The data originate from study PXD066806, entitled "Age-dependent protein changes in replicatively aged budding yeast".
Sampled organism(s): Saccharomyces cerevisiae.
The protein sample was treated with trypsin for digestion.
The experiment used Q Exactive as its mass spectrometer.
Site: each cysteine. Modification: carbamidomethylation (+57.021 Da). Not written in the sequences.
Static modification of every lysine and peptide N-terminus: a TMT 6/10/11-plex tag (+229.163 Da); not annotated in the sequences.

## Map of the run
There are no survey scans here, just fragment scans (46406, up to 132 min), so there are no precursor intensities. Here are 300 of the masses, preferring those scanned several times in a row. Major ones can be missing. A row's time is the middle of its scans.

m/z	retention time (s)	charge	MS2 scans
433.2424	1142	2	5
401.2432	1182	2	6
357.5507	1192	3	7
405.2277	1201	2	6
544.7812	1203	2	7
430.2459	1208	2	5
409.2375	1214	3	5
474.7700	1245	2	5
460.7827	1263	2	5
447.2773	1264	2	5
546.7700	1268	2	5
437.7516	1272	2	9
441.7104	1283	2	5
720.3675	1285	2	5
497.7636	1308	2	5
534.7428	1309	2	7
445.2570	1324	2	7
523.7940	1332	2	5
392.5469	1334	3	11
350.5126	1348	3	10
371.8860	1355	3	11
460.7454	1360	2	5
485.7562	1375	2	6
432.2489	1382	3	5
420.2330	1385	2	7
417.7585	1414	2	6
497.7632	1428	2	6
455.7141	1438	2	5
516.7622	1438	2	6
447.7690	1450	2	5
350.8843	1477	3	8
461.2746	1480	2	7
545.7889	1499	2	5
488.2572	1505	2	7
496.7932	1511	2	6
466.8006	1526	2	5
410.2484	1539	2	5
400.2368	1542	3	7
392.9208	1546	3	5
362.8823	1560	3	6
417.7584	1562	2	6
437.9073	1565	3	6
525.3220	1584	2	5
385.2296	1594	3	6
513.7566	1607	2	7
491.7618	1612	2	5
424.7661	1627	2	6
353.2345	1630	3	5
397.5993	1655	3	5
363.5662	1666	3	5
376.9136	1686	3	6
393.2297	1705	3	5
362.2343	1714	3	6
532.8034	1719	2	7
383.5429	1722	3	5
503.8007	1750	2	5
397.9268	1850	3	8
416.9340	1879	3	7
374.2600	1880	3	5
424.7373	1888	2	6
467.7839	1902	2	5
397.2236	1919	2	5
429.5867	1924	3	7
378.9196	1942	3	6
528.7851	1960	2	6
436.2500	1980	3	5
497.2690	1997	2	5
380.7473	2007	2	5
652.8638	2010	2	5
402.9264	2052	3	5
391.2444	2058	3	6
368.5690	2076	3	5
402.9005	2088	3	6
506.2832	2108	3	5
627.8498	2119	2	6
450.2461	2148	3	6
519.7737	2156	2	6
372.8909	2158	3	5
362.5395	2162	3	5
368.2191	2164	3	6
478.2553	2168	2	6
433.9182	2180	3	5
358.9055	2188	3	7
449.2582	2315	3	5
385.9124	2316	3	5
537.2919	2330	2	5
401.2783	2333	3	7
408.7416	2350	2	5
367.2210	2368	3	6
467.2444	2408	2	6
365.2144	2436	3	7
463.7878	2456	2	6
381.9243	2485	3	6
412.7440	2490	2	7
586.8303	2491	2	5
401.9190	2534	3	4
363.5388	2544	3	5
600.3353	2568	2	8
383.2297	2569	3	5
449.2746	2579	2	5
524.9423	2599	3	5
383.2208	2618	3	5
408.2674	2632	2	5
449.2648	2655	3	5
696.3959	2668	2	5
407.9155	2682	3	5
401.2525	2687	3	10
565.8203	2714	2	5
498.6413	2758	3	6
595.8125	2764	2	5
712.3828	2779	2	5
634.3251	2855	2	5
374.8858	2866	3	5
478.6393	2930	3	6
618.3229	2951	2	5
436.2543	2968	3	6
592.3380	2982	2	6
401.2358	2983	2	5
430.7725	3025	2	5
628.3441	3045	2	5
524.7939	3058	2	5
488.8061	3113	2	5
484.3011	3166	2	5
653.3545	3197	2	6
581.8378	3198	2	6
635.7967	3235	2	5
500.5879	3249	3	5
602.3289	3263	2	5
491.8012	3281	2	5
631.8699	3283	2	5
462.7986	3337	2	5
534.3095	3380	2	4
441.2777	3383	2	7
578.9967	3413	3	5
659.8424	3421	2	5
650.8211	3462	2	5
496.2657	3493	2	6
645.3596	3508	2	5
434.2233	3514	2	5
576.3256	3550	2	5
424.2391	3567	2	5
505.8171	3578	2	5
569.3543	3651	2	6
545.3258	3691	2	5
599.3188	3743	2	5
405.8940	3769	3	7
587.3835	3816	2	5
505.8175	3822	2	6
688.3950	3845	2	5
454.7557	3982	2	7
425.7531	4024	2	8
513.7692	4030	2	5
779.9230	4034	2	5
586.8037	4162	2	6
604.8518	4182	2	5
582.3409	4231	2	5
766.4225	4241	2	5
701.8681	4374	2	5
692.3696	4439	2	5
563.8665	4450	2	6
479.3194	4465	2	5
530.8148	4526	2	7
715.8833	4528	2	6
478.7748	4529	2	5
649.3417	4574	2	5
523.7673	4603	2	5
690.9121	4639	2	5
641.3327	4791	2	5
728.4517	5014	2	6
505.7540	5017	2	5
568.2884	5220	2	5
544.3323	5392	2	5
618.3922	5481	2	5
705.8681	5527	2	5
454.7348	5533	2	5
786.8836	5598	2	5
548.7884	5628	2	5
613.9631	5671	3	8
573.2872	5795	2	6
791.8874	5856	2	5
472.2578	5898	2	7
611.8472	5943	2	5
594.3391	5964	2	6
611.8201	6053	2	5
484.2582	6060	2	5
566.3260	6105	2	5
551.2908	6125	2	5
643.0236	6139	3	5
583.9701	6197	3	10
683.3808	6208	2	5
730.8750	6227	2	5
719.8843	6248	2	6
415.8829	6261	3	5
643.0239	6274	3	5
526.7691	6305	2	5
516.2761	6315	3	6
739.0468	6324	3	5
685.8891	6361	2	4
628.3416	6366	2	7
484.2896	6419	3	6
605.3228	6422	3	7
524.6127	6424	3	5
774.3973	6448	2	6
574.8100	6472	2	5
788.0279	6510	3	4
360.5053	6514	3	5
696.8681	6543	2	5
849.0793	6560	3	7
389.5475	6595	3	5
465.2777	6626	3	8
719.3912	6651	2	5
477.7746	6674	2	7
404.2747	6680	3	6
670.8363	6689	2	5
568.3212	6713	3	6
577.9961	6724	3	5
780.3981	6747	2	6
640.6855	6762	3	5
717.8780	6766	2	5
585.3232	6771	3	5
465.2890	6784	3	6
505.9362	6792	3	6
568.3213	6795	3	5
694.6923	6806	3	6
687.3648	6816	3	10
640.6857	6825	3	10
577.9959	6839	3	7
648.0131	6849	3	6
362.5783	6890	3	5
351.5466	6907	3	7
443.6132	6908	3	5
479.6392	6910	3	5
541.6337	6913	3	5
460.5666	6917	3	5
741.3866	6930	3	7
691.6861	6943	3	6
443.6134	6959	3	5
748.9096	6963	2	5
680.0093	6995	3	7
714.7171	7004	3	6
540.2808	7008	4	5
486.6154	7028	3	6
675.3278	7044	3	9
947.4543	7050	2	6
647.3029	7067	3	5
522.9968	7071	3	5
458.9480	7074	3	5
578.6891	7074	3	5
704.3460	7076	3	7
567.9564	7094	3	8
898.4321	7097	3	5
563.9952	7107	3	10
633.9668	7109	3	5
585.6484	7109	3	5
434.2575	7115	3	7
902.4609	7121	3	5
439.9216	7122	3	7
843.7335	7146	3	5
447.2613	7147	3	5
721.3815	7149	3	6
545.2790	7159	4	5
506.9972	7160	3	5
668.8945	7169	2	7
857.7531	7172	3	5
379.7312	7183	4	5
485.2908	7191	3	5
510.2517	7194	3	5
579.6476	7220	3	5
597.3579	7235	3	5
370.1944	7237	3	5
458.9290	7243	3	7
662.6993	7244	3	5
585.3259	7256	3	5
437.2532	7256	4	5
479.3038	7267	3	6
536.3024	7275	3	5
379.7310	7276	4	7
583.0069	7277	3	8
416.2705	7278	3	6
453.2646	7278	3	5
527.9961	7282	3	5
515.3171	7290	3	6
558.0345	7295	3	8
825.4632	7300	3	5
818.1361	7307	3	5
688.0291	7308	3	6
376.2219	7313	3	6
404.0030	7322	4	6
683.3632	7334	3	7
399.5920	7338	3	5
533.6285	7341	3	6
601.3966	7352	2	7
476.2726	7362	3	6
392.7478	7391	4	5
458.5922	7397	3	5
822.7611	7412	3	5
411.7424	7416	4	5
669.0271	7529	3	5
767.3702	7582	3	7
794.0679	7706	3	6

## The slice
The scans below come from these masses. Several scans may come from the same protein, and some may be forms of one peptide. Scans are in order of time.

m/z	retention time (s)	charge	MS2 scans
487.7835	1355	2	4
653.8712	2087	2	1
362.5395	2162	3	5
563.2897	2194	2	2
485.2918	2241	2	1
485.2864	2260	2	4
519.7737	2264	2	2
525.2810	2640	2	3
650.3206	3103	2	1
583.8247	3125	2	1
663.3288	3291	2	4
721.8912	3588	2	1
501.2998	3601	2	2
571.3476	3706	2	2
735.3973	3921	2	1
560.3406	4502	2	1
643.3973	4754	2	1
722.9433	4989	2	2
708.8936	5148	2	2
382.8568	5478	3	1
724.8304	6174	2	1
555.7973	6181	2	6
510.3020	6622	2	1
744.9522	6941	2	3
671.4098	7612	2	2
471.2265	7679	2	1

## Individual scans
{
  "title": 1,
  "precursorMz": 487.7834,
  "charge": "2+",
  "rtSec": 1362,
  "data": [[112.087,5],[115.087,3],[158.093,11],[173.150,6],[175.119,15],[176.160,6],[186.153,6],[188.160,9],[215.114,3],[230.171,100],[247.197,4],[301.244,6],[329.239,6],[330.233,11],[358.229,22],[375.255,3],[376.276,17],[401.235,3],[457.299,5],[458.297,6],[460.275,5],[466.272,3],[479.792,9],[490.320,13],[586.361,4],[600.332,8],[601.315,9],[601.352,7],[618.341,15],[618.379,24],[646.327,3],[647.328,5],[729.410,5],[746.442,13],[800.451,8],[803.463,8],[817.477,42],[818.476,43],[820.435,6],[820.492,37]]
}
Fragment matches:
- 175.12: y1 +R
- 646.33: y6
- 329.24: b1 +V
- 457.30: b2 +Q
- 800.45: b6
- 158.09: y1-NH3
- 215.11: y2-NH3
- 301.24: a1
- 112.09: R-NH3 immonium
- 230.17: tag ion
Top hit: VQQTGGR (prob. 30%)
Protein: Prohibitin-2 (PHB2, P50085), if the peptide is right

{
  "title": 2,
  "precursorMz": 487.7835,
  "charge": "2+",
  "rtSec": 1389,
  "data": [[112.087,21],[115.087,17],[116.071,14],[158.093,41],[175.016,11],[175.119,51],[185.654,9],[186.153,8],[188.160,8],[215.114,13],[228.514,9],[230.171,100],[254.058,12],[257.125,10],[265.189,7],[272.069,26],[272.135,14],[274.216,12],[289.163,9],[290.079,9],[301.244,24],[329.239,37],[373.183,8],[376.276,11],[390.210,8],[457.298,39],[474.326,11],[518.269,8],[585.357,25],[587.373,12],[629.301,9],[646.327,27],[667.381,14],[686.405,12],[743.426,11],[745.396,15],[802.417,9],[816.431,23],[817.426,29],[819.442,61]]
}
Fragment matches:
- 175.12: y1 +R
- 289.16: y3 +GG
- 390.21: y4 +T
- 518.27: y5 +Q
- 646.33: y6 +Q
- 329.24: b1 +V
- 457.30: b2 +Q
- 585.36: b3 +Q
- 686.41: b4 +T
- 743.43: b5 +G
- 158.09: y1-NH3
- 215.11: y2-NH3
- 272.14: y3-NH3
- 373.18: y4-NH3
- 629.30: y6-NH3
- 301.24: a1
- 257.13: QQ internal
- 112.09: R-NH3 immonium
- 230.17: tag ion
Top hit: VQQTGGR (prob. 95%)
Protein: Prohibitin-2 (PHB2, P50085)

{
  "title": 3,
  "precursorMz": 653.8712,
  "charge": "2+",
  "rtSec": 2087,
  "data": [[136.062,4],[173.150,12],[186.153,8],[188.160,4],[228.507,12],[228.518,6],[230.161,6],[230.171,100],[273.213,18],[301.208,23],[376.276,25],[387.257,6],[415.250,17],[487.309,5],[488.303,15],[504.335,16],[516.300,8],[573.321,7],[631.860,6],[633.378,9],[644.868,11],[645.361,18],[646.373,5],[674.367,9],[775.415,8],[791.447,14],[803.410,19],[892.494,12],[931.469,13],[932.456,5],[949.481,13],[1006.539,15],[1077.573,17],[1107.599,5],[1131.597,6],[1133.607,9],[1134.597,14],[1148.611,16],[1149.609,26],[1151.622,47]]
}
Fragment matches:
- 376.28: y1 +K
- 633.38: y3 +QE
- 791.45: y5 +GT
- 892.49: y6 +T
- 1006.54: y7 +N
- 301.21: b1 +A
- 415.25: b2 +N
- 516.30: b3 +T
- 573.32: b4 +G
- 674.37: b5 +T
- 931.47: b7 +QE
- 487.31: y2-H2O
- 273.21: a1
- 387.26: a2
- 488.30: a3
- 646.37: a5
- 644.87: precursor-H2O(2+)
- 645.36: precursor-NH3(2+)
- 230.17: tag ion
Top hit: ANTGTQEK (prob. 75%) or ANTGTEQK (prob. 25%)
Two adjacent residues could be the other way round.
Protein: Nuclear protein STH1/NPS1 (STH1, P32597), if the peptide is right

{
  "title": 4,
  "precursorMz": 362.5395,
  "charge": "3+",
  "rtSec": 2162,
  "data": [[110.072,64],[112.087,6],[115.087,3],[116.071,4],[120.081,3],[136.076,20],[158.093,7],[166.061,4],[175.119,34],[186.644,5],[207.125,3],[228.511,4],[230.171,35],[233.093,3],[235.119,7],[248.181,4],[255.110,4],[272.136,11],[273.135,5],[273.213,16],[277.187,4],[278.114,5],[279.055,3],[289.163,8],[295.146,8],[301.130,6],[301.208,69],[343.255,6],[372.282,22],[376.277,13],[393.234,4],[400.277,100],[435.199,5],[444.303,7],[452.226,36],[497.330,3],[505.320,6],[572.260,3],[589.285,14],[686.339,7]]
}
Fragment matches:
- 175.12: y1 +R
- 289.16: y2 +N
- 452.23: y3 +Y
- 589.29: y4 +H
- 295.15: y4(2+)
- 686.34: y5 +P
- 301.21: b1 +A
- 400.28: b2 +V
- 497.33: b3 +P
- 158.09: y1-NH3
- 272.14: y2-NH3
- 435.20: y3-NH3
- 572.26: y4-NH3
- 273.21: a1
- 372.28: a2
- 207.13: PH-CO internal
- 235.12: PH internal
- 273.14: HY-CO internal
- 278.11: YN internal
- 301.13: HY internal
- 110.07: H immonium
- 112.09: R-NH3 immonium
- 136.08: Y immonium
- 230.17: tag ion
Top hit: AVPHYNR (prob. 99%)
Protein: Large ribosomal subunit protein uL23 (RPL25, P04456)

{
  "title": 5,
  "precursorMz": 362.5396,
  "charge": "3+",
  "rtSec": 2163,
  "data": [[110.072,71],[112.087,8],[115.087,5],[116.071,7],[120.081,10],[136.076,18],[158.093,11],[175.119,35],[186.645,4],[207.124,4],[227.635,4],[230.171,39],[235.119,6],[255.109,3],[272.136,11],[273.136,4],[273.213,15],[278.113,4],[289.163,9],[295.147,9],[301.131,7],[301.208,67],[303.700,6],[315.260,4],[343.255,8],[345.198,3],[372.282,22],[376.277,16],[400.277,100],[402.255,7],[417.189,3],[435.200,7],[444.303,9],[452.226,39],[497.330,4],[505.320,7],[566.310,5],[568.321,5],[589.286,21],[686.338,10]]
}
Same precursor as scan 4 and at about the same time. Shared peaks include scan 4's b2, b3, y1, y2, y3, y4, y4(2+) and y5.
Fragment matches:
- 175.12: y1 +R
- 289.16: y2 +N
- 452.23: y3 +Y
- 589.29: y4 +H
- 295.15: y4(2+)
- 686.34: y5 +P
- 301.21: b1 +A
- 400.28: b2 +V
- 497.33: b3 +P
- 158.09: y1-NH3
- 272.14: y2-NH3
- 435.20: y3-NH3
- 273.21: a1
- 372.28: a2
- 207.12: PH-CO internal
- 235.12: PH internal
- 273.14: HY-CO internal
- 278.11: YN internal
- 301.13: HY internal
- 110.07: H immonium
- 112.09: R-NH3 immonium
- 136.08: Y immonium
- 230.17: tag ion
Top hit: AVPHYNR (prob. 99%)
Protein: Large ribosomal subunit protein uL23 (RPL25, P04456)

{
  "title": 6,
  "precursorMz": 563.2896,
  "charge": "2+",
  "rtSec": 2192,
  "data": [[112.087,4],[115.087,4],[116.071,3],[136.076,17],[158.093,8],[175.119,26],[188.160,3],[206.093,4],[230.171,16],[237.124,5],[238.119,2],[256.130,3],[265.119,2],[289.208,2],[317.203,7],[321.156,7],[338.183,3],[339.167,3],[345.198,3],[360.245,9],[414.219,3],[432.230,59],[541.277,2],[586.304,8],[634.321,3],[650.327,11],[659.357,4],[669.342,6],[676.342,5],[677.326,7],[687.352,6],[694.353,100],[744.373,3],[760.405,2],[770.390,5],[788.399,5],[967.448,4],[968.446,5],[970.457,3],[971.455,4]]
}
Fragment matches:
- 175.12: y1 +R
- 338.18: y2 +Y
- 694.35: y6
- 317.20: b1 +S
- 432.23: b2 +D
- 586.30: b4 +PG
- 687.35: b5 +T
- 788.40: b6 +T
- 158.09: y1-NH3
- 321.16: y2-NH3
- 676.34: y6-H2O
- 677.33: y6-NH3
- 339.17: y6-NH3(2+)
- 414.22: b2-H2O
- 669.34: b5-H2O
- 770.39: b6-H2O
- 289.21: a1
- 659.36: a5
- 760.41: a6
- 237.12: TY-CO internal
- 238.12: PGT-H2O internal
- 256.13: PGT internal
- 265.12: TY internal
- 112.09: R-NH3 immonium
- 136.08: Y immonium
- 230.17: tag ion
Top hit: SDPGTTYR (prob. 99%)
Protein: Pyruvate dehydrogenase E1 component subunit alpha, mitochondrial (PDA1, P16387)

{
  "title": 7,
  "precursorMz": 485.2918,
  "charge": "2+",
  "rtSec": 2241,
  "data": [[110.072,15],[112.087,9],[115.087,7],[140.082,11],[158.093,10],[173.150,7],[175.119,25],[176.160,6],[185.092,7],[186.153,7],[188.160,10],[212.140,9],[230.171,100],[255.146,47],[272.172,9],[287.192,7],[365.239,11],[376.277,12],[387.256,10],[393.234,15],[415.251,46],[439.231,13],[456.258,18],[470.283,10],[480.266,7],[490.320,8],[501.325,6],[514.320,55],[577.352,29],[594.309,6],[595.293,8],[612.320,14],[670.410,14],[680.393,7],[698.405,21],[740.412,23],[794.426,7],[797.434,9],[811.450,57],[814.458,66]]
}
Fragment matches:
- 175.12: y1 +R
- 272.17: y2 +P
- 456.26: y4 +PS
- 287.19: b1 +G
- 415.25: b2 +Q
- 514.32: b3 +V
- 698.41: b5 +PS
- 158.09: y1-NH3
- 255.15: y2-NH3
- 439.23: y4-NH3
- 680.39: b5-H2O
- 387.26: a2
- 670.41: a5
- 112.09: R-NH3 immonium
- 230.17: tag ion
Top hit: GQVPSPR (prob. 90%)
Protein: Prohibitin-2 (PHB2, P50085)

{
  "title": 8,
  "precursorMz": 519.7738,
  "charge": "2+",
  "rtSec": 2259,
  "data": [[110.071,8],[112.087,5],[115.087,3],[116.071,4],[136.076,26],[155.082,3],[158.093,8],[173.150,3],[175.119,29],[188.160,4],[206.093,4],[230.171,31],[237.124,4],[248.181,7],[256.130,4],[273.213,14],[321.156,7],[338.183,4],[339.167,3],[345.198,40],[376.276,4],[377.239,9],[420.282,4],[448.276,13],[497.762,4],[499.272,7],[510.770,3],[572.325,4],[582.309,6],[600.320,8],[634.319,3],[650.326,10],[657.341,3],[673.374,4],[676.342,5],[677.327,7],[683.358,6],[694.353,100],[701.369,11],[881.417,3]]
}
Against scan 6, this peptide measures about 87.03 Da lighter. Recurring here: that scan's y1, y2 and y6. Shifted by that mass: that scan's b2 to 345.20 (b1 here), b4 to 499.27 (b3 here), b5 to 600.32 (b4 here), b6 to 701.37 (b5 here).
Fragment matches:
- 175.12: y1 +R
- 338.18: y2 +Y
- 694.35: y6
- 345.20: b1 +D
- 499.27: b3 +PG
- 600.32: b4 +T
- 701.37: b5 +T
- 158.09: y1-NH3
- 321.16: y2-NH3
- 676.34: y6-H2O
- 677.33: y6-NH3
- 339.17: y6-NH3(2+)
- 582.31: b4-H2O
- 683.36: b5-H2O
- 572.33: a4
- 673.37: a5
- 510.77: precursor-H2O(2+)
- 155.08: PG internal
- 256.13: PGT internal
- 112.09: R-NH3 immonium
- 136.08: Y immonium
- 230.17: tag ion
Top hit: DPGTTYR (prob. 98%)
Protein: Pyruvate dehydrogenase E1 component subunit alpha, mitochondrial (PDA1, P16387)

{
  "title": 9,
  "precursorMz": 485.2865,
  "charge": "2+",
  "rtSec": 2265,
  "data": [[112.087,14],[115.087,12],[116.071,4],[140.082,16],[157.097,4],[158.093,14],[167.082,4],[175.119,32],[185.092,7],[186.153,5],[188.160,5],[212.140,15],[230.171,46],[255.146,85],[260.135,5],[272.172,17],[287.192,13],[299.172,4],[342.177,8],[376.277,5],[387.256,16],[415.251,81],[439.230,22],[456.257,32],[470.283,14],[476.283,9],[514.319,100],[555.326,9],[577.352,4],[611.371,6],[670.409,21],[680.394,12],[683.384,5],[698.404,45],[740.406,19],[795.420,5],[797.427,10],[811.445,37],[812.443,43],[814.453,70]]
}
The same precursor as scan 7 and at about the same time. The peaks in common include scan 7's b1, b2, b3, b5, y1, y2 and y4.
Fragment matches:
- 175.12: y1 +R
- 272.17: y2 +P
- 456.26: y4 +PS
- 555.33: y5 +V
- 683.38: y6 +Q
- 287.19: b1 +G
- 415.25: b2 +Q
- 514.32: b3 +V
- 611.37: b4 +P
- 698.40: b5 +S
- 158.09: y1-NH3
- 255.15: y2-NH3
- 342.18: y3-NH3
- 439.23: y4-NH3
- 680.39: b5-H2O
- 387.26: a2
- 670.41: a5
- 476.28: precursor-H2O(2+)
- 157.10: PS-CO internal
- 167.08: PS-H2O internal
- 185.09: PS internal
- 112.09: R-NH3 immonium
- 230.17: tag ion
Top hit: GQVPSPR (prob. 99%)
Protein: Prohibitin-2 (PHB2, P50085)

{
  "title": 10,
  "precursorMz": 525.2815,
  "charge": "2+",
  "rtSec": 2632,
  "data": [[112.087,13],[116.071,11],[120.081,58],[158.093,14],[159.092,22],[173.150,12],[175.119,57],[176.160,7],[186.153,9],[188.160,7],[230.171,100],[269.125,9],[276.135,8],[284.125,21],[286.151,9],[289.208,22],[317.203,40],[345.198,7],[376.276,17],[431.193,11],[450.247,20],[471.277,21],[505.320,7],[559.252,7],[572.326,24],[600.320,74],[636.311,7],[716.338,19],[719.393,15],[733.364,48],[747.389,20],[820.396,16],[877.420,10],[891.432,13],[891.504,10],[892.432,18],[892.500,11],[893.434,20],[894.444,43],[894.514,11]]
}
Fragment matches:
- 175.12: y1 +R
- 450.25: y3 +FQ
- 636.31: y5 +GE
- 733.36: y6 +P
- 317.20: b1 +S
- 471.28: b3 +PG
- 600.32: b4 +E
- 747.39: b5 +F
- 158.09: y1-NH3
- 286.15: y2-NH3
- 716.34: y6-NH3
- 289.21: a1
- 572.33: a4
- 719.39: a5
- 276.14: FQ internal
- 284.13: PGE internal
- 431.19: PGEF internal
- 559.25: PGEFQ internal
- 112.09: R-NH3 immonium
- 120.08: F immonium
- 230.17: tag ion
Top hit: SPGEFQR (prob. 99%)
Protein: Prohibitin-2 (PHB2, P50085)

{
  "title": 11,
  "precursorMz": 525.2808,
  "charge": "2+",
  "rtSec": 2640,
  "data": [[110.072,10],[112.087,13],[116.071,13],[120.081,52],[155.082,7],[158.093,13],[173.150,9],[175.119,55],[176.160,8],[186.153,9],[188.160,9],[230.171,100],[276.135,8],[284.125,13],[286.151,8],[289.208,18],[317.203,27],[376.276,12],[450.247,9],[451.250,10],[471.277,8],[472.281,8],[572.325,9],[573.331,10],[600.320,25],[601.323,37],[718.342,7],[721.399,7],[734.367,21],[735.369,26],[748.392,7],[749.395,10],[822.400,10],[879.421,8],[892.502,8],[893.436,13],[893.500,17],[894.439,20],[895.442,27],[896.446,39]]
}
Same precursor as scan 10 and at about the same time. The peaks in common include scan 10's b1, b3, b4, y1 and y3.
Fragment matches:
- 175.12: y1 +R
- 450.25: y3 +FQ
- 317.20: b1 +S
- 471.28: b3 +PG
- 600.32: b4 +E
- 158.09: y1-NH3
- 286.15: y2-NH3
- 289.21: a1
- 572.33: a4
- 284.13: PGE internal
- 112.09: R-NH3 immonium
- 120.08: F immonium
- 230.17: tag ion
Top hit: SPGEFQR (prob. 85%)
Protein: Prohibitin-2 (PHB2, P50085)

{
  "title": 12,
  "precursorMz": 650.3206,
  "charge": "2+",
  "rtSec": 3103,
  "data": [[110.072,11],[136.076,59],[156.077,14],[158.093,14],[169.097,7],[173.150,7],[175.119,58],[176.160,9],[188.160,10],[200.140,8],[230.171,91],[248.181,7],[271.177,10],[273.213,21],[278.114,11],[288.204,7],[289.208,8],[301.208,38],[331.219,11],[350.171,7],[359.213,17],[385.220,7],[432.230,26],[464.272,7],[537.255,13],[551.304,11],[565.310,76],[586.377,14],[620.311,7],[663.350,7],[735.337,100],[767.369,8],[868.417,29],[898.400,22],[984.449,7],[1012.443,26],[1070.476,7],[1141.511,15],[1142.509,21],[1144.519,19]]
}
Fragment matches:
- 175.12: y1 +R
- 288.20: y2 +I
- 565.31: y4 +YN
- 767.37: y6 +SD
- 868.42: y7 +T
- 432.23: b2 +SD
- 620.31: b4 +TS
- 735.34: b5 +D
- 898.40: b6 +Y
- 1012.44: b7 +N
- 158.09: y1-NH3
- 271.18: y2-NH3
- 385.22: y3-NH3
- 289.21: a1
- 984.45: a7
- 278.11: YN internal
- 136.08: Y immonium
- 230.17: tag ion
Top hit: SDTSDYNIR (prob. 99%)
Protein: Membrane-anchored lipid-binding protein SIP3 (SIP3, P38717)

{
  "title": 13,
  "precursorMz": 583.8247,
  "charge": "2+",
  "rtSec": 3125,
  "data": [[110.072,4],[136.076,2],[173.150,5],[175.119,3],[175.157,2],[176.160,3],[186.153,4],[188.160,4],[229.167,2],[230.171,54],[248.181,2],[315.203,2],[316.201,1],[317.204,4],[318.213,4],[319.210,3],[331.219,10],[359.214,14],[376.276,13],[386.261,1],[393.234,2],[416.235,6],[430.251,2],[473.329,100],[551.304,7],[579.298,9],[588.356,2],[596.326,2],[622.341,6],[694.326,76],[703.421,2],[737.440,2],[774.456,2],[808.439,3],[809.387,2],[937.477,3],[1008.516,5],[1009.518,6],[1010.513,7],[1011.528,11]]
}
Fragment matches: nothing assigned
Top hit: no confident match

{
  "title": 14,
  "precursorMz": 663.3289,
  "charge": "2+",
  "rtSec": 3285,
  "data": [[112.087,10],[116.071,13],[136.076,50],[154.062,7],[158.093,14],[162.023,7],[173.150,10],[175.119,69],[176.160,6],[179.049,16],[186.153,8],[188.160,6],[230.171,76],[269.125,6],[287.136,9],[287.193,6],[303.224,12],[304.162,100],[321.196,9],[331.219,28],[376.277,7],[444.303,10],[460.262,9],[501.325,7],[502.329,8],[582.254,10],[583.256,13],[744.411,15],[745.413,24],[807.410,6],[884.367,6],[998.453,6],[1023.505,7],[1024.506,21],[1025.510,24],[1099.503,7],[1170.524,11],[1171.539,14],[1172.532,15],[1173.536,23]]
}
Fragment matches:
- 175.12: y1 +R
- 304.16: y2 +E
- 582.25: y4 +YD
- 331.22: b1 +T
- 444.30: b2 +L
- 501.33: b3 +G
- 744.41: b5 +QD
- 158.09: y1-NH3
- 287.14: y2-NH3
- 303.22: a1
- 112.09: R-NH3 immonium
- 136.08: Y immonium
- 230.17: tag ion
Top hit: TLGQDYDER (prob. 99%)
Protein: Prohibitin-2 (PHB2, P50085)

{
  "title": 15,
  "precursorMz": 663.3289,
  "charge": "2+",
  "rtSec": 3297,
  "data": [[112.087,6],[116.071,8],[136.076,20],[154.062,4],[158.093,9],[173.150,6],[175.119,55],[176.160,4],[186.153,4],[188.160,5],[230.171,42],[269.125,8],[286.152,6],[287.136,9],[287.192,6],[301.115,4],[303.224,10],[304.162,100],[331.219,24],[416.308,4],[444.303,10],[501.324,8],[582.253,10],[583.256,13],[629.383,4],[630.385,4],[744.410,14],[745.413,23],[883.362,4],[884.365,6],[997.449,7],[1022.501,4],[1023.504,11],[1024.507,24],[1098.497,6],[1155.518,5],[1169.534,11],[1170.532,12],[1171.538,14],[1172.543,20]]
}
The same precursor as scan 14 and at about the same time. Shared peaks include that scan's b1, b2, b3, b5, y1, y2 and y4.
Fragment matches:
- 175.12: y1 +R
- 304.16: y2 +E
- 582.25: y4 +YD
- 331.22: b1 +T
- 444.30: b2 +L
- 501.32: b3 +G
- 629.38: b4 +Q
- 744.41: b5 +D
- 1022.50: b7 +YD
- 158.09: y1-NH3
- 286.15: y2-H2O
- 287.14: y2-NH3
- 303.22: a1
- 416.31: a2
- 301.12: GQD internal
- 112.09: R-NH3 immonium
- 136.08: Y immonium
- 230.17: tag ion
Top hit: TLGQDYDER (prob. 99%)
Protein: Prohibitin-2 (PHB2, P50085)

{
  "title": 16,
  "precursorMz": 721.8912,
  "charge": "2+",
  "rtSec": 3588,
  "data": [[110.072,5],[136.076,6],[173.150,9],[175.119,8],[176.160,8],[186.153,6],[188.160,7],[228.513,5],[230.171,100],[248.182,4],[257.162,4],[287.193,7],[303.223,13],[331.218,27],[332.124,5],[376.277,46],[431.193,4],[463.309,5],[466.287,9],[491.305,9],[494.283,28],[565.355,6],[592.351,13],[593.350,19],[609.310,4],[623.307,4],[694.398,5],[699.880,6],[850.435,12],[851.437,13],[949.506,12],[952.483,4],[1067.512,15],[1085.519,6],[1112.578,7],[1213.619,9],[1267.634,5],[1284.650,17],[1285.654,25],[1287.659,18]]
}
Fragment matches:
- 376.28: y1 +K
- 491.31: y2 +D
- 592.35: y3 +T
- 850.44: y5 +EE
- 949.51: y6 +V
- 1112.58: y7 +Y
- 331.22: b1 +T
- 494.28: b2 +Y
- 593.35: b3 +V
- 851.44: b5 +EE
- 952.48: b6 +T
- 1067.51: b7 +D
- 303.22: a1
- 466.29: a2
- 565.36: a3
- 136.08: Y immonium
- 230.17: tag ion
Top hit: TYVEETDK (prob. 99%)
Protein: Membrane-anchored lipid-binding protein SIP3 (SIP3, P38717) (or a close relative)

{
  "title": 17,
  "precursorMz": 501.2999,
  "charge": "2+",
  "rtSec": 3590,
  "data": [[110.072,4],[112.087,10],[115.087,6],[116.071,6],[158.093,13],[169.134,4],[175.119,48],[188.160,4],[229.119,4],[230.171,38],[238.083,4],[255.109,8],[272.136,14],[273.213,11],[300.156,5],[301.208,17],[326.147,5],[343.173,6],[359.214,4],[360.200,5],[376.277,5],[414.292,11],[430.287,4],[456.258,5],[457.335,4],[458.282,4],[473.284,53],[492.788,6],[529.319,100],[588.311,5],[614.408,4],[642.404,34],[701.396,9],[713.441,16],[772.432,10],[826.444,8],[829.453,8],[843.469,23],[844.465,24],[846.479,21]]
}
Fragment matches:
- 175.12: y1 +R
- 360.20: y3 +AN
- 473.28: y4 +I
- 588.31: y5 +D
- 701.40: y6 +L
- 301.21: b1 +A
- 414.29: b2 +L
- 529.32: b3 +D
- 642.40: b4 +I
- 713.44: b5 +A
- 158.09: y1-NH3
- 272.14: y2-NH3
- 343.17: y3-NH3
- 456.26: y4-NH3
- 273.21: a1
- 614.41: a4
- 492.79: precursor-NH3(2+)
- 229.12: LD internal
- 300.16: DIA internal
- 112.09: R-NH3 immonium
- 230.17: tag ion
Top hit: ALDIANR (prob. 99%)
Protein: Large ribosomal subunit protein uL23 (RPL25, P04456)

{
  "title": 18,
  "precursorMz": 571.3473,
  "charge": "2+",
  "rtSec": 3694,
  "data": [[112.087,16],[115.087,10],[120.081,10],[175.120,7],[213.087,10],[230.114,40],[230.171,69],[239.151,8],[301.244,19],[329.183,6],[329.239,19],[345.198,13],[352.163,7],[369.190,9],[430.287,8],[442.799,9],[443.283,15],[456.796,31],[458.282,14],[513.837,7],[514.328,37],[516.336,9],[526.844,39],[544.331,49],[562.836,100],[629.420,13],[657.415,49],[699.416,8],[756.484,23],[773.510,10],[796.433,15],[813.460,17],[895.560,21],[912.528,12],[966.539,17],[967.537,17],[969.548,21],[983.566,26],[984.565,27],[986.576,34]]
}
Fragment matches:
- 230.11: y2 +PN
- 699.42: y6
- 813.46: y7 +N
- 329.24: b1 +V
- 443.28: b2 +N
- 544.33: b3 +T
- 657.42: b4 +L
- 756.48: b5 +V
- 456.80: b6(2+) +R
- 213.09: y2-NH3
- 369.19: y3-NH3
- 796.43: y7-NH3
- 895.56: b6-NH3
- 301.24: a1
- 516.34: a3
- 629.42: a4
- 562.84: precursor-NH3(2+)
- 329.18: NTL internal
- 112.09: R-NH3 immonium
- 230.17: tag ion
Top hit: VNTLVRPN (prob. 99%)
Protein: Large ribosomal subunit protein uL23 (RPL25, P04456)

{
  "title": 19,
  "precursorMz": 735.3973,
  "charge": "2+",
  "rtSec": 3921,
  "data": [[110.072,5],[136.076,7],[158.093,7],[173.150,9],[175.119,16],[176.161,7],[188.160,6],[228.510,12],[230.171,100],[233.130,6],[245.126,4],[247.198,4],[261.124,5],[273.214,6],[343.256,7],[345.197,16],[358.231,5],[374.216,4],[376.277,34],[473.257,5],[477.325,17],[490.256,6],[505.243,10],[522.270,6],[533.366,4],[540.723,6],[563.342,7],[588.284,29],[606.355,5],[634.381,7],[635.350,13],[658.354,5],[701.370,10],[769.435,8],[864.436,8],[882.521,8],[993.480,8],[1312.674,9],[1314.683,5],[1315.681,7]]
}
Fragment matches:
- 376.28: y1 +K
- 477.33: y2 +T
- 769.44: y4 +YE
- 882.52: y5 +I
- 345.20: b1 +D
- 473.26: b2 +Q
- 588.28: b3 +D
- 701.37: b4 +I
- 864.44: b5 +Y
- 993.48: b6 +E
- 136.08: Y immonium
- 230.17: tag ion
Top hit: DQDIYETK (prob. 99%)
Protein: Nuclear protein STH1/NPS1 (STH1, P32597)

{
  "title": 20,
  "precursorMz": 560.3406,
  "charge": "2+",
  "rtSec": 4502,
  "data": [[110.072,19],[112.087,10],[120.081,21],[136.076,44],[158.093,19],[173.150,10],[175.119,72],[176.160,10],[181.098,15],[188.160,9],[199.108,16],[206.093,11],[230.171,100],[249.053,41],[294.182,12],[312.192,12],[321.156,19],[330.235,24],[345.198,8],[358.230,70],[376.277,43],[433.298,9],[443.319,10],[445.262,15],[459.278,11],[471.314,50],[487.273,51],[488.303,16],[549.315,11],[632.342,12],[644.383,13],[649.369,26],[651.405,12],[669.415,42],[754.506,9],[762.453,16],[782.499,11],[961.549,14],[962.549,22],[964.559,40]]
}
Fragment matches:
- 175.12: y1 +R
- 649.37: y5
- 762.45: y6 +L
- 358.23: b1 +Q
- 471.31: b2 +L
- 669.42: b4 +PT
- 782.50: b5 +I
- 158.09: y1-NH3
- 321.16: y2-NH3
- 632.34: y5-NH3
- 651.41: b4-H2O
- 330.24: a1
- 443.32: a2
- 754.51: a5
- 181.10: PT-H2O internal
- 199.11: PT internal
- 294.18: LPT-H2O internal
- 312.19: LPT internal
- 112.09: R-NH3 immonium
- 136.08: Y immonium
- 230.17: tag ion
Top hit: QLPTIYR (prob. 99%)
Protein: Prohibitin-2 (PHB2, P50085)

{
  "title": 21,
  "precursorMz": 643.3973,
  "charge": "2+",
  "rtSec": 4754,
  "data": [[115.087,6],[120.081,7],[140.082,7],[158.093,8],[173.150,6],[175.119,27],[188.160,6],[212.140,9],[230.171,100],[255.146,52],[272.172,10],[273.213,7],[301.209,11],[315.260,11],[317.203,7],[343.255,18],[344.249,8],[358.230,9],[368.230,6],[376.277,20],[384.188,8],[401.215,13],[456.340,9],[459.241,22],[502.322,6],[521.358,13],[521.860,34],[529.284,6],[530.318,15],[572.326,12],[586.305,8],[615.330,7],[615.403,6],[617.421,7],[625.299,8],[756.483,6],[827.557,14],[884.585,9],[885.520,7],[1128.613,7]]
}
Fragment matches:
- 376.28: y1 +K
- 617.42: y4 +AGL
- 827.56: y6 +PI
- 459.24: b2 +ND
- 230.17: tag ion
Top hit: NDPIAGLK (prob. 90%)
Protein: Pyruvate dehydrogenase E1 component subunit alpha, mitochondrial (PDA1, P16387)

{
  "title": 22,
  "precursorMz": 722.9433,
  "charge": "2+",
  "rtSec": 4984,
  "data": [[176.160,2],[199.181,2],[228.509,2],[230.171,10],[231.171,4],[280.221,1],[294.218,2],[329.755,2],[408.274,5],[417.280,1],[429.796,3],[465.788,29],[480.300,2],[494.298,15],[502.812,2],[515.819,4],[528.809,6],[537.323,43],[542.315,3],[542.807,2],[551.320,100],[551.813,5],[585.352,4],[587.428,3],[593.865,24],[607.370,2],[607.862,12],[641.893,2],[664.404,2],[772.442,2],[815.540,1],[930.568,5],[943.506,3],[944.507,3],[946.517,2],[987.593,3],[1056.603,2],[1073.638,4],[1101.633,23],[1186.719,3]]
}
Fragment matches:
- 231.17: y2 +LV
- 587.43: b1 +K
- 815.54: b3 +VE
- 930.57: b4 +D
- 465.79: b4(2+)
- 987.59: b5 +G
- 494.30: b5(2+)
- 1101.63: b6 +N
- 551.32: b6(2+)
- 607.86: b7(2+) +I
- 664.40: b8(2+) +L
- 542.32: b6-H2O(2+)
- 542.81: b6-NH3(2+)
- 1073.64: a6
- 230.17: tag ion
Top hit: KVEDGNILV (prob. 99%)
Protein: Large ribosomal subunit protein uL23 (RPL25, P04456)

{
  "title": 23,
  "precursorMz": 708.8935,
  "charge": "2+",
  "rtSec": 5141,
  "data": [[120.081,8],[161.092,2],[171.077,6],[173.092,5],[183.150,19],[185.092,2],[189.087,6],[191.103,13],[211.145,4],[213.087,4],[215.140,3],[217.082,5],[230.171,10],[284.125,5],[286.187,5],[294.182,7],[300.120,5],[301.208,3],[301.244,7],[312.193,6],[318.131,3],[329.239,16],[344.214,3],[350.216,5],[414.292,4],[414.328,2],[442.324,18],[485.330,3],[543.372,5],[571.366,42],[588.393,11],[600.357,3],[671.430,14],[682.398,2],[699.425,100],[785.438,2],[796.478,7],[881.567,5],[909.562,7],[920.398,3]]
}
Fragment matches:
- 191.10: y2 +TA
- 329.24: b1 +V
- 442.32: b2 +I
- 571.37: b3 +E
- 699.43: b4 +Q
- 796.48: b5 +P
- 909.56: b6 +I
- 173.09: y2-H2O
- 682.40: b4-NH3
- 301.24: a1
- 414.33: a2
- 543.37: a3
- 671.43: a4
- 881.57: a6
- 161.09: TS-CO internal
- 171.08: TS-H2O internal
- 183.15: PI-CO internal
- 189.09: TS internal
- 211.15: PI internal
- 215.14: IT internal
- 217.08: SE internal
- 294.18: PIT-H2O internal
- 300.12: TSE-H2O internal
- 312.19: PIT internal
- 318.13: TSE internal
- 230.17: tag ion
Top hit: VIEQPITSETA (prob. 99%)
Protein: Large ribosomal subunit protein uL23 (RPL25, P04456)

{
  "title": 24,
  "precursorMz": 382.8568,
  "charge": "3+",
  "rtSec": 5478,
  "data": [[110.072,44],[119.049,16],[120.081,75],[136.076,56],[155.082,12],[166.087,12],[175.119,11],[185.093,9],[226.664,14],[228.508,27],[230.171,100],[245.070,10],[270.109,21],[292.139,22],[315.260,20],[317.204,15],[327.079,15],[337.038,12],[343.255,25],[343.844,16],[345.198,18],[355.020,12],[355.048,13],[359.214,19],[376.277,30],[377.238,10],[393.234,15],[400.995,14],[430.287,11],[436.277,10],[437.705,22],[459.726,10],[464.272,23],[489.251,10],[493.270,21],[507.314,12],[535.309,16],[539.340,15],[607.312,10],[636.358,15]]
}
Fragment matches: nothing assigned
Top hit: none found

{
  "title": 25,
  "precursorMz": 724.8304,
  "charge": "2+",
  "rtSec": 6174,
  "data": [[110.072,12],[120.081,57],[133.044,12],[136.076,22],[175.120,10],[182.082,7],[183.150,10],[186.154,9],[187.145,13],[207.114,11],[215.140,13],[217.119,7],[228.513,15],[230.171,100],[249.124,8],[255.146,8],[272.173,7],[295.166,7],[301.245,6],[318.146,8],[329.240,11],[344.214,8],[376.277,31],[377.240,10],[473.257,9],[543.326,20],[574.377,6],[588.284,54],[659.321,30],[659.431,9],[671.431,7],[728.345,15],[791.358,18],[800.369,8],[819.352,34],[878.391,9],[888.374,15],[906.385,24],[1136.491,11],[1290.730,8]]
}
Fragment matches:
- 182.08: y1 +Y
- 295.17: y2 +L
- 344.21: b1 +N
- 473.26: b2 +E
- 588.28: b3 +D
- 659.32: b4 +A
- 819.35: b5 +C
- 906.39: b6 +S
- 888.37: b6-H2O
- 1136.49: b8-H2O
- 791.36: a5
- 878.39: a6
- 187.15: TL-CO internal
- 215.14: TL internal
- 249.12: FT internal
- 120.08: F immonium
- 133.04: C(cam) immonium
- 136.08: Y immonium
- 230.17: tag ion
Top hit: NEDACSFTLY (prob. 99%)
Protein: Pyruvate dehydrogenase E1 component subunit alpha, mitochondrial (PDA1, P16387)

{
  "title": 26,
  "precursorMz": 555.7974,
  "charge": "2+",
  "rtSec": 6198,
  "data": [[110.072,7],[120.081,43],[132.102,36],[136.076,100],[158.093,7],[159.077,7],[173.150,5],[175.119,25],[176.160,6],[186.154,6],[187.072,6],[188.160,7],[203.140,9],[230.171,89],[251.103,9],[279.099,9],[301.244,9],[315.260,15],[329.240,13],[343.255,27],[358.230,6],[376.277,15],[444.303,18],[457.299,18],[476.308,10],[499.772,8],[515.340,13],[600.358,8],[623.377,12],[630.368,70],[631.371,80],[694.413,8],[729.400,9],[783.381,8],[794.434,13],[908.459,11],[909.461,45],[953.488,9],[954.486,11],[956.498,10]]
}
Fragment matches:
- 132.10: y1 +L
- 203.14: y2 +A
- 343.26: b1 +L
- 444.30: b2 +T
- 515.34: b3 +A
- 630.37: b4 +D
- 908.46: b6 +YD
- 315.26: a1
- 136.08: Y immonium
- 230.17: tag ion
Top hit: LTADYDAL (prob. 99%)
Protein: Large ribosomal subunit protein uL23 (RPL25, P04456)

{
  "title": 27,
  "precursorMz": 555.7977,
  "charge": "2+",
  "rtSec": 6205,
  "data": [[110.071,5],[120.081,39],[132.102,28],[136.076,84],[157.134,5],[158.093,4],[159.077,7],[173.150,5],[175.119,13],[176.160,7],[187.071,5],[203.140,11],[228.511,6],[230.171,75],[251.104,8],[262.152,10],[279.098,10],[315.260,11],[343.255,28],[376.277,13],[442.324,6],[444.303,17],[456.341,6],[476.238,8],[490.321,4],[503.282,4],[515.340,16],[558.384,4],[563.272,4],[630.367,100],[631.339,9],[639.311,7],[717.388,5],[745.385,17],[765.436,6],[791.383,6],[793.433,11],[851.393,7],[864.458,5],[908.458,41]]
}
The same precursor as scan 26 and at about the same time. Shared peaks include that scan's b1, b2, b3, b4, b6, y1 and y2.
Fragment matches:
- 132.10: y1 +L
- 203.14: y2 +A
- 343.26: b1 +L
- 444.30: b2 +T
- 515.34: b3 +A
- 630.37: b4 +D
- 793.43: b5 +Y
- 908.46: b6 +D
- 315.26: a1
- 765.44: a5
- 159.08: AD-CO internal
- 187.07: AD internal
- 251.10: DY-CO internal
- 279.10: DY internal
- 136.08: Y immonium
- 230.17: tag ion
Top hit: LTADYDAL (prob. 99%)
Protein: Large ribosomal subunit protein uL23 (RPL25, P04456)

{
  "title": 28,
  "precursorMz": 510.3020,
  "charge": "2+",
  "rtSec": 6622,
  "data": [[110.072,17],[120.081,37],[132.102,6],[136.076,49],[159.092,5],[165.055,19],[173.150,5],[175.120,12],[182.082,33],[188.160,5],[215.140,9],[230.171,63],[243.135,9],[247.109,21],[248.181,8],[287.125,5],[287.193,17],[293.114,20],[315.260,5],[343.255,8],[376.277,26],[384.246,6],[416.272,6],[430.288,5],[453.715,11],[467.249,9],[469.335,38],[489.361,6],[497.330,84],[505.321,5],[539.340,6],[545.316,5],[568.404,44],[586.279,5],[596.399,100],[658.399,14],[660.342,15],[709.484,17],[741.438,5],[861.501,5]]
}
Fragment matches:
- 182.08: y1 +Y
- 287.19: b1 +G
- 384.25: b2 +P
- 497.33: b3 +L
- 596.40: b4 +V
- 709.48: b5 +L
- 293.11: y2-H2O
- 469.34: a3
- 568.40: a4
- 215.14: LE-CO internal
- 243.14: LE internal
- 136.08: Y immonium
- 230.17: tag ion
Top hit: GPLVLEY (prob. 99%)
Protein: Pyruvate dehydrogenase E1 component subunit alpha, mitochondrial (PDA1, P16387)

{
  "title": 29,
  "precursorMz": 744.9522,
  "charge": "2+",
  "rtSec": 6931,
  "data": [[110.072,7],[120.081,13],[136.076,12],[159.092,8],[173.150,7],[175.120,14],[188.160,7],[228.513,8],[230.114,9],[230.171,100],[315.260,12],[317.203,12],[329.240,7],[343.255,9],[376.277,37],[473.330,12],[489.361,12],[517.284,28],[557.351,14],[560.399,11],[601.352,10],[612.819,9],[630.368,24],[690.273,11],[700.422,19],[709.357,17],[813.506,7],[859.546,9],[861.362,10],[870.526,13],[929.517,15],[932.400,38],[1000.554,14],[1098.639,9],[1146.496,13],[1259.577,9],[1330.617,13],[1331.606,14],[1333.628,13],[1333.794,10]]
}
Fragment matches:
- 376.28: y1 +K
- 489.36: y2 +I
- 560.40: y3 +A
- 859.55: y6 +IGE
- 317.20: b1 +S
- 517.28: b3 +AE
- 630.37: b4 +L
- 929.52: b7 +IGE
- 1000.55: b8 +A
- 230.17: tag ion
Top hit: SAELIGEAIK (prob. 99%)
Protein: Prohibitin-2 (PHB2, P50085)

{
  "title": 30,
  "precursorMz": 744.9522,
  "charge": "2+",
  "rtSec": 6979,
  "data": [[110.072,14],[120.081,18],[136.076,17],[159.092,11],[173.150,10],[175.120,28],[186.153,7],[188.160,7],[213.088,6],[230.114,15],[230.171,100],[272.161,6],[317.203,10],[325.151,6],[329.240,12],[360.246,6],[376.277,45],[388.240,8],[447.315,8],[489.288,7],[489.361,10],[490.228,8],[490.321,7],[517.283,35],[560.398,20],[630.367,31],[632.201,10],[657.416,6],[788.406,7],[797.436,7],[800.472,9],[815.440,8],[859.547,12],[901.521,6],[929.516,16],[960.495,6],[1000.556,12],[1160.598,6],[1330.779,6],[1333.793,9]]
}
The same precursor as scan 29. Shared peaks include that scan's b3, b4, b7, b8, y1, y2, y3 and y6.
Fragment matches:
- 376.28: y1 +K
- 489.36: y2 +I
- 560.40: y3 +A
- 859.55: y6 +IGE
- 317.20: b1 +S
- 388.24: b2 +A
- 517.28: b3 +E
- 630.37: b4 +L
- 800.47: b6 +IG
- 929.52: b7 +E
- 1000.56: b8 +A
- 360.25: a2
- 489.29: a3
- 901.52: a7
- 230.17: tag ion
Top hit: SAELIGEAIK (prob. 99%)
Protein: Prohibitin-2 (PHB2, P50085)

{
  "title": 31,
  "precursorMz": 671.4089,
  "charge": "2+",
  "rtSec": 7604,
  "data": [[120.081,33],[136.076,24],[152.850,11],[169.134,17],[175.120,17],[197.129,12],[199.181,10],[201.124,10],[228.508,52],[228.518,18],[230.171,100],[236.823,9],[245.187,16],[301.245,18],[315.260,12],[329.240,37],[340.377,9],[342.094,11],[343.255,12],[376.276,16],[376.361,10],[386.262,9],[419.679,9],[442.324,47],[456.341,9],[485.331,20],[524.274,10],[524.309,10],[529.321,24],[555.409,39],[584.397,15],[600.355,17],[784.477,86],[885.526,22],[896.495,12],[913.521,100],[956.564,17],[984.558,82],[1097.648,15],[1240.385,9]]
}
Fragment matches:
- 245.19: y2 +LL
- 329.24: b1 +V
- 442.32: b2 +I
- 555.41: b3 +L
- 784.48: b5 +DN
- 913.52: b6 +E
- 984.56: b7 +A
- 1097.65: b8 +L
- 896.50: b6-NH3
- 301.25: a1
- 885.53: a6
- 956.56: a7
- 230.17: tag ion
Top hit: VILDNEALLL (prob. 99%)
Protein: Prohibitin-2 (PHB2, P50085)

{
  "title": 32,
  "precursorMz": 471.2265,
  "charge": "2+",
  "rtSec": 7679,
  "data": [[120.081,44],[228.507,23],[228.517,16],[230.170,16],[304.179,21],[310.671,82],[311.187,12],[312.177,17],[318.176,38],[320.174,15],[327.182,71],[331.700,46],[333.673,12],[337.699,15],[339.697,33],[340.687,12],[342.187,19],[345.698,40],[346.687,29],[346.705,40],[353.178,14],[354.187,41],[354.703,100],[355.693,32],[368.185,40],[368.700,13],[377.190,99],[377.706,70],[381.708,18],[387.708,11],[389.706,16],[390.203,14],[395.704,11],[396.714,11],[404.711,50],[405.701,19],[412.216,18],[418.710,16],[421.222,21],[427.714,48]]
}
Fragment matches: nothing assigned
Top hit: no reliable match

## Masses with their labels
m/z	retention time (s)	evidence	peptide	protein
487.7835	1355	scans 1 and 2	VQQTGGR	PHB2
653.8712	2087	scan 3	ANTGTQEK (uncertain)	STH1, if the peptide is right
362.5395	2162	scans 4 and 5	AVPHYNR	RPL25
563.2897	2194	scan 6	SDPGTTYR	PDA1
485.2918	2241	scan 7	GQVPSPR	PHB2
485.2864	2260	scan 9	GQVPSPR	PHB2
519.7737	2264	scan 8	DPGTTYR	PDA1
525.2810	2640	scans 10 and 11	SPGEFQR	PHB2
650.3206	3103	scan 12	SDTSDYNIR	SIP3
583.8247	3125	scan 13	unknown	-
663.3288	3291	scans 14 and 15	TLGQDYDER	PHB2
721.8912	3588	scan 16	TYVEETDK	SIP3 (or a close relative)
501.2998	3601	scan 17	ALDIANR	RPL25
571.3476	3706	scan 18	VNTLVRPN	RPL25
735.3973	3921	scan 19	DQDIYETK	STH1
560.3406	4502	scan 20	QLPTIYR	PHB2
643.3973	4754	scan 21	NDPIAGLK	PDA1
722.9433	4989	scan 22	KVEDGNILV	RPL25
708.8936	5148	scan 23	VIEQPITSETA	RPL25
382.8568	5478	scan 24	unknown	-
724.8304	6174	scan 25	NEDACSFTLY	PDA1
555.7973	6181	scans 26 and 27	LTADYDAL	RPL25
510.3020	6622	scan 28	GPLVLEY	PDA1
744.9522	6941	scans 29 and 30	SAELIGEAIK	PHB2
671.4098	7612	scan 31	VILDNEALLL	PHB2
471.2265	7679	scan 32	unknown	-

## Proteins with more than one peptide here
- Scans 2, 7, 9, 10, 11, 14, 15, 20, 29, 30 and 31: 7 peptides of Prohibitin-2 (PHB2, P50085). These scans cover residues 4-10, 22-35, 133-148, 251-260 and 288-297 of its 310 residues. Scan 1 may belong here too.
- Scans 4, 5, 17, 18, 22, 23, 26 and 27: 6 peptides of Large ribosomal subunit protein uL23 (RPL25, P04456). These scans cover residues 50-56, 62-72, 75-83, 110-117 and 126-138 of its 142 residues.
- Scans 6, 8, 21, 25 and 28: 5 peptides of Pyruvate dehydrogenase E1 component subunit alpha, mitochondrial (PDA1, P16387). These scans cover residues 205-214, 298-304, 315-322 and 334-341 of its 420 residues.
- Scans 12 and 16: 2 peptides of Membrane-anchored lipid-binding protein SIP3 (SIP3, P38717). These scans cover residues 283-291 and 352-359 of its 1229 residues. 1 of the peptides could also come from a close relative.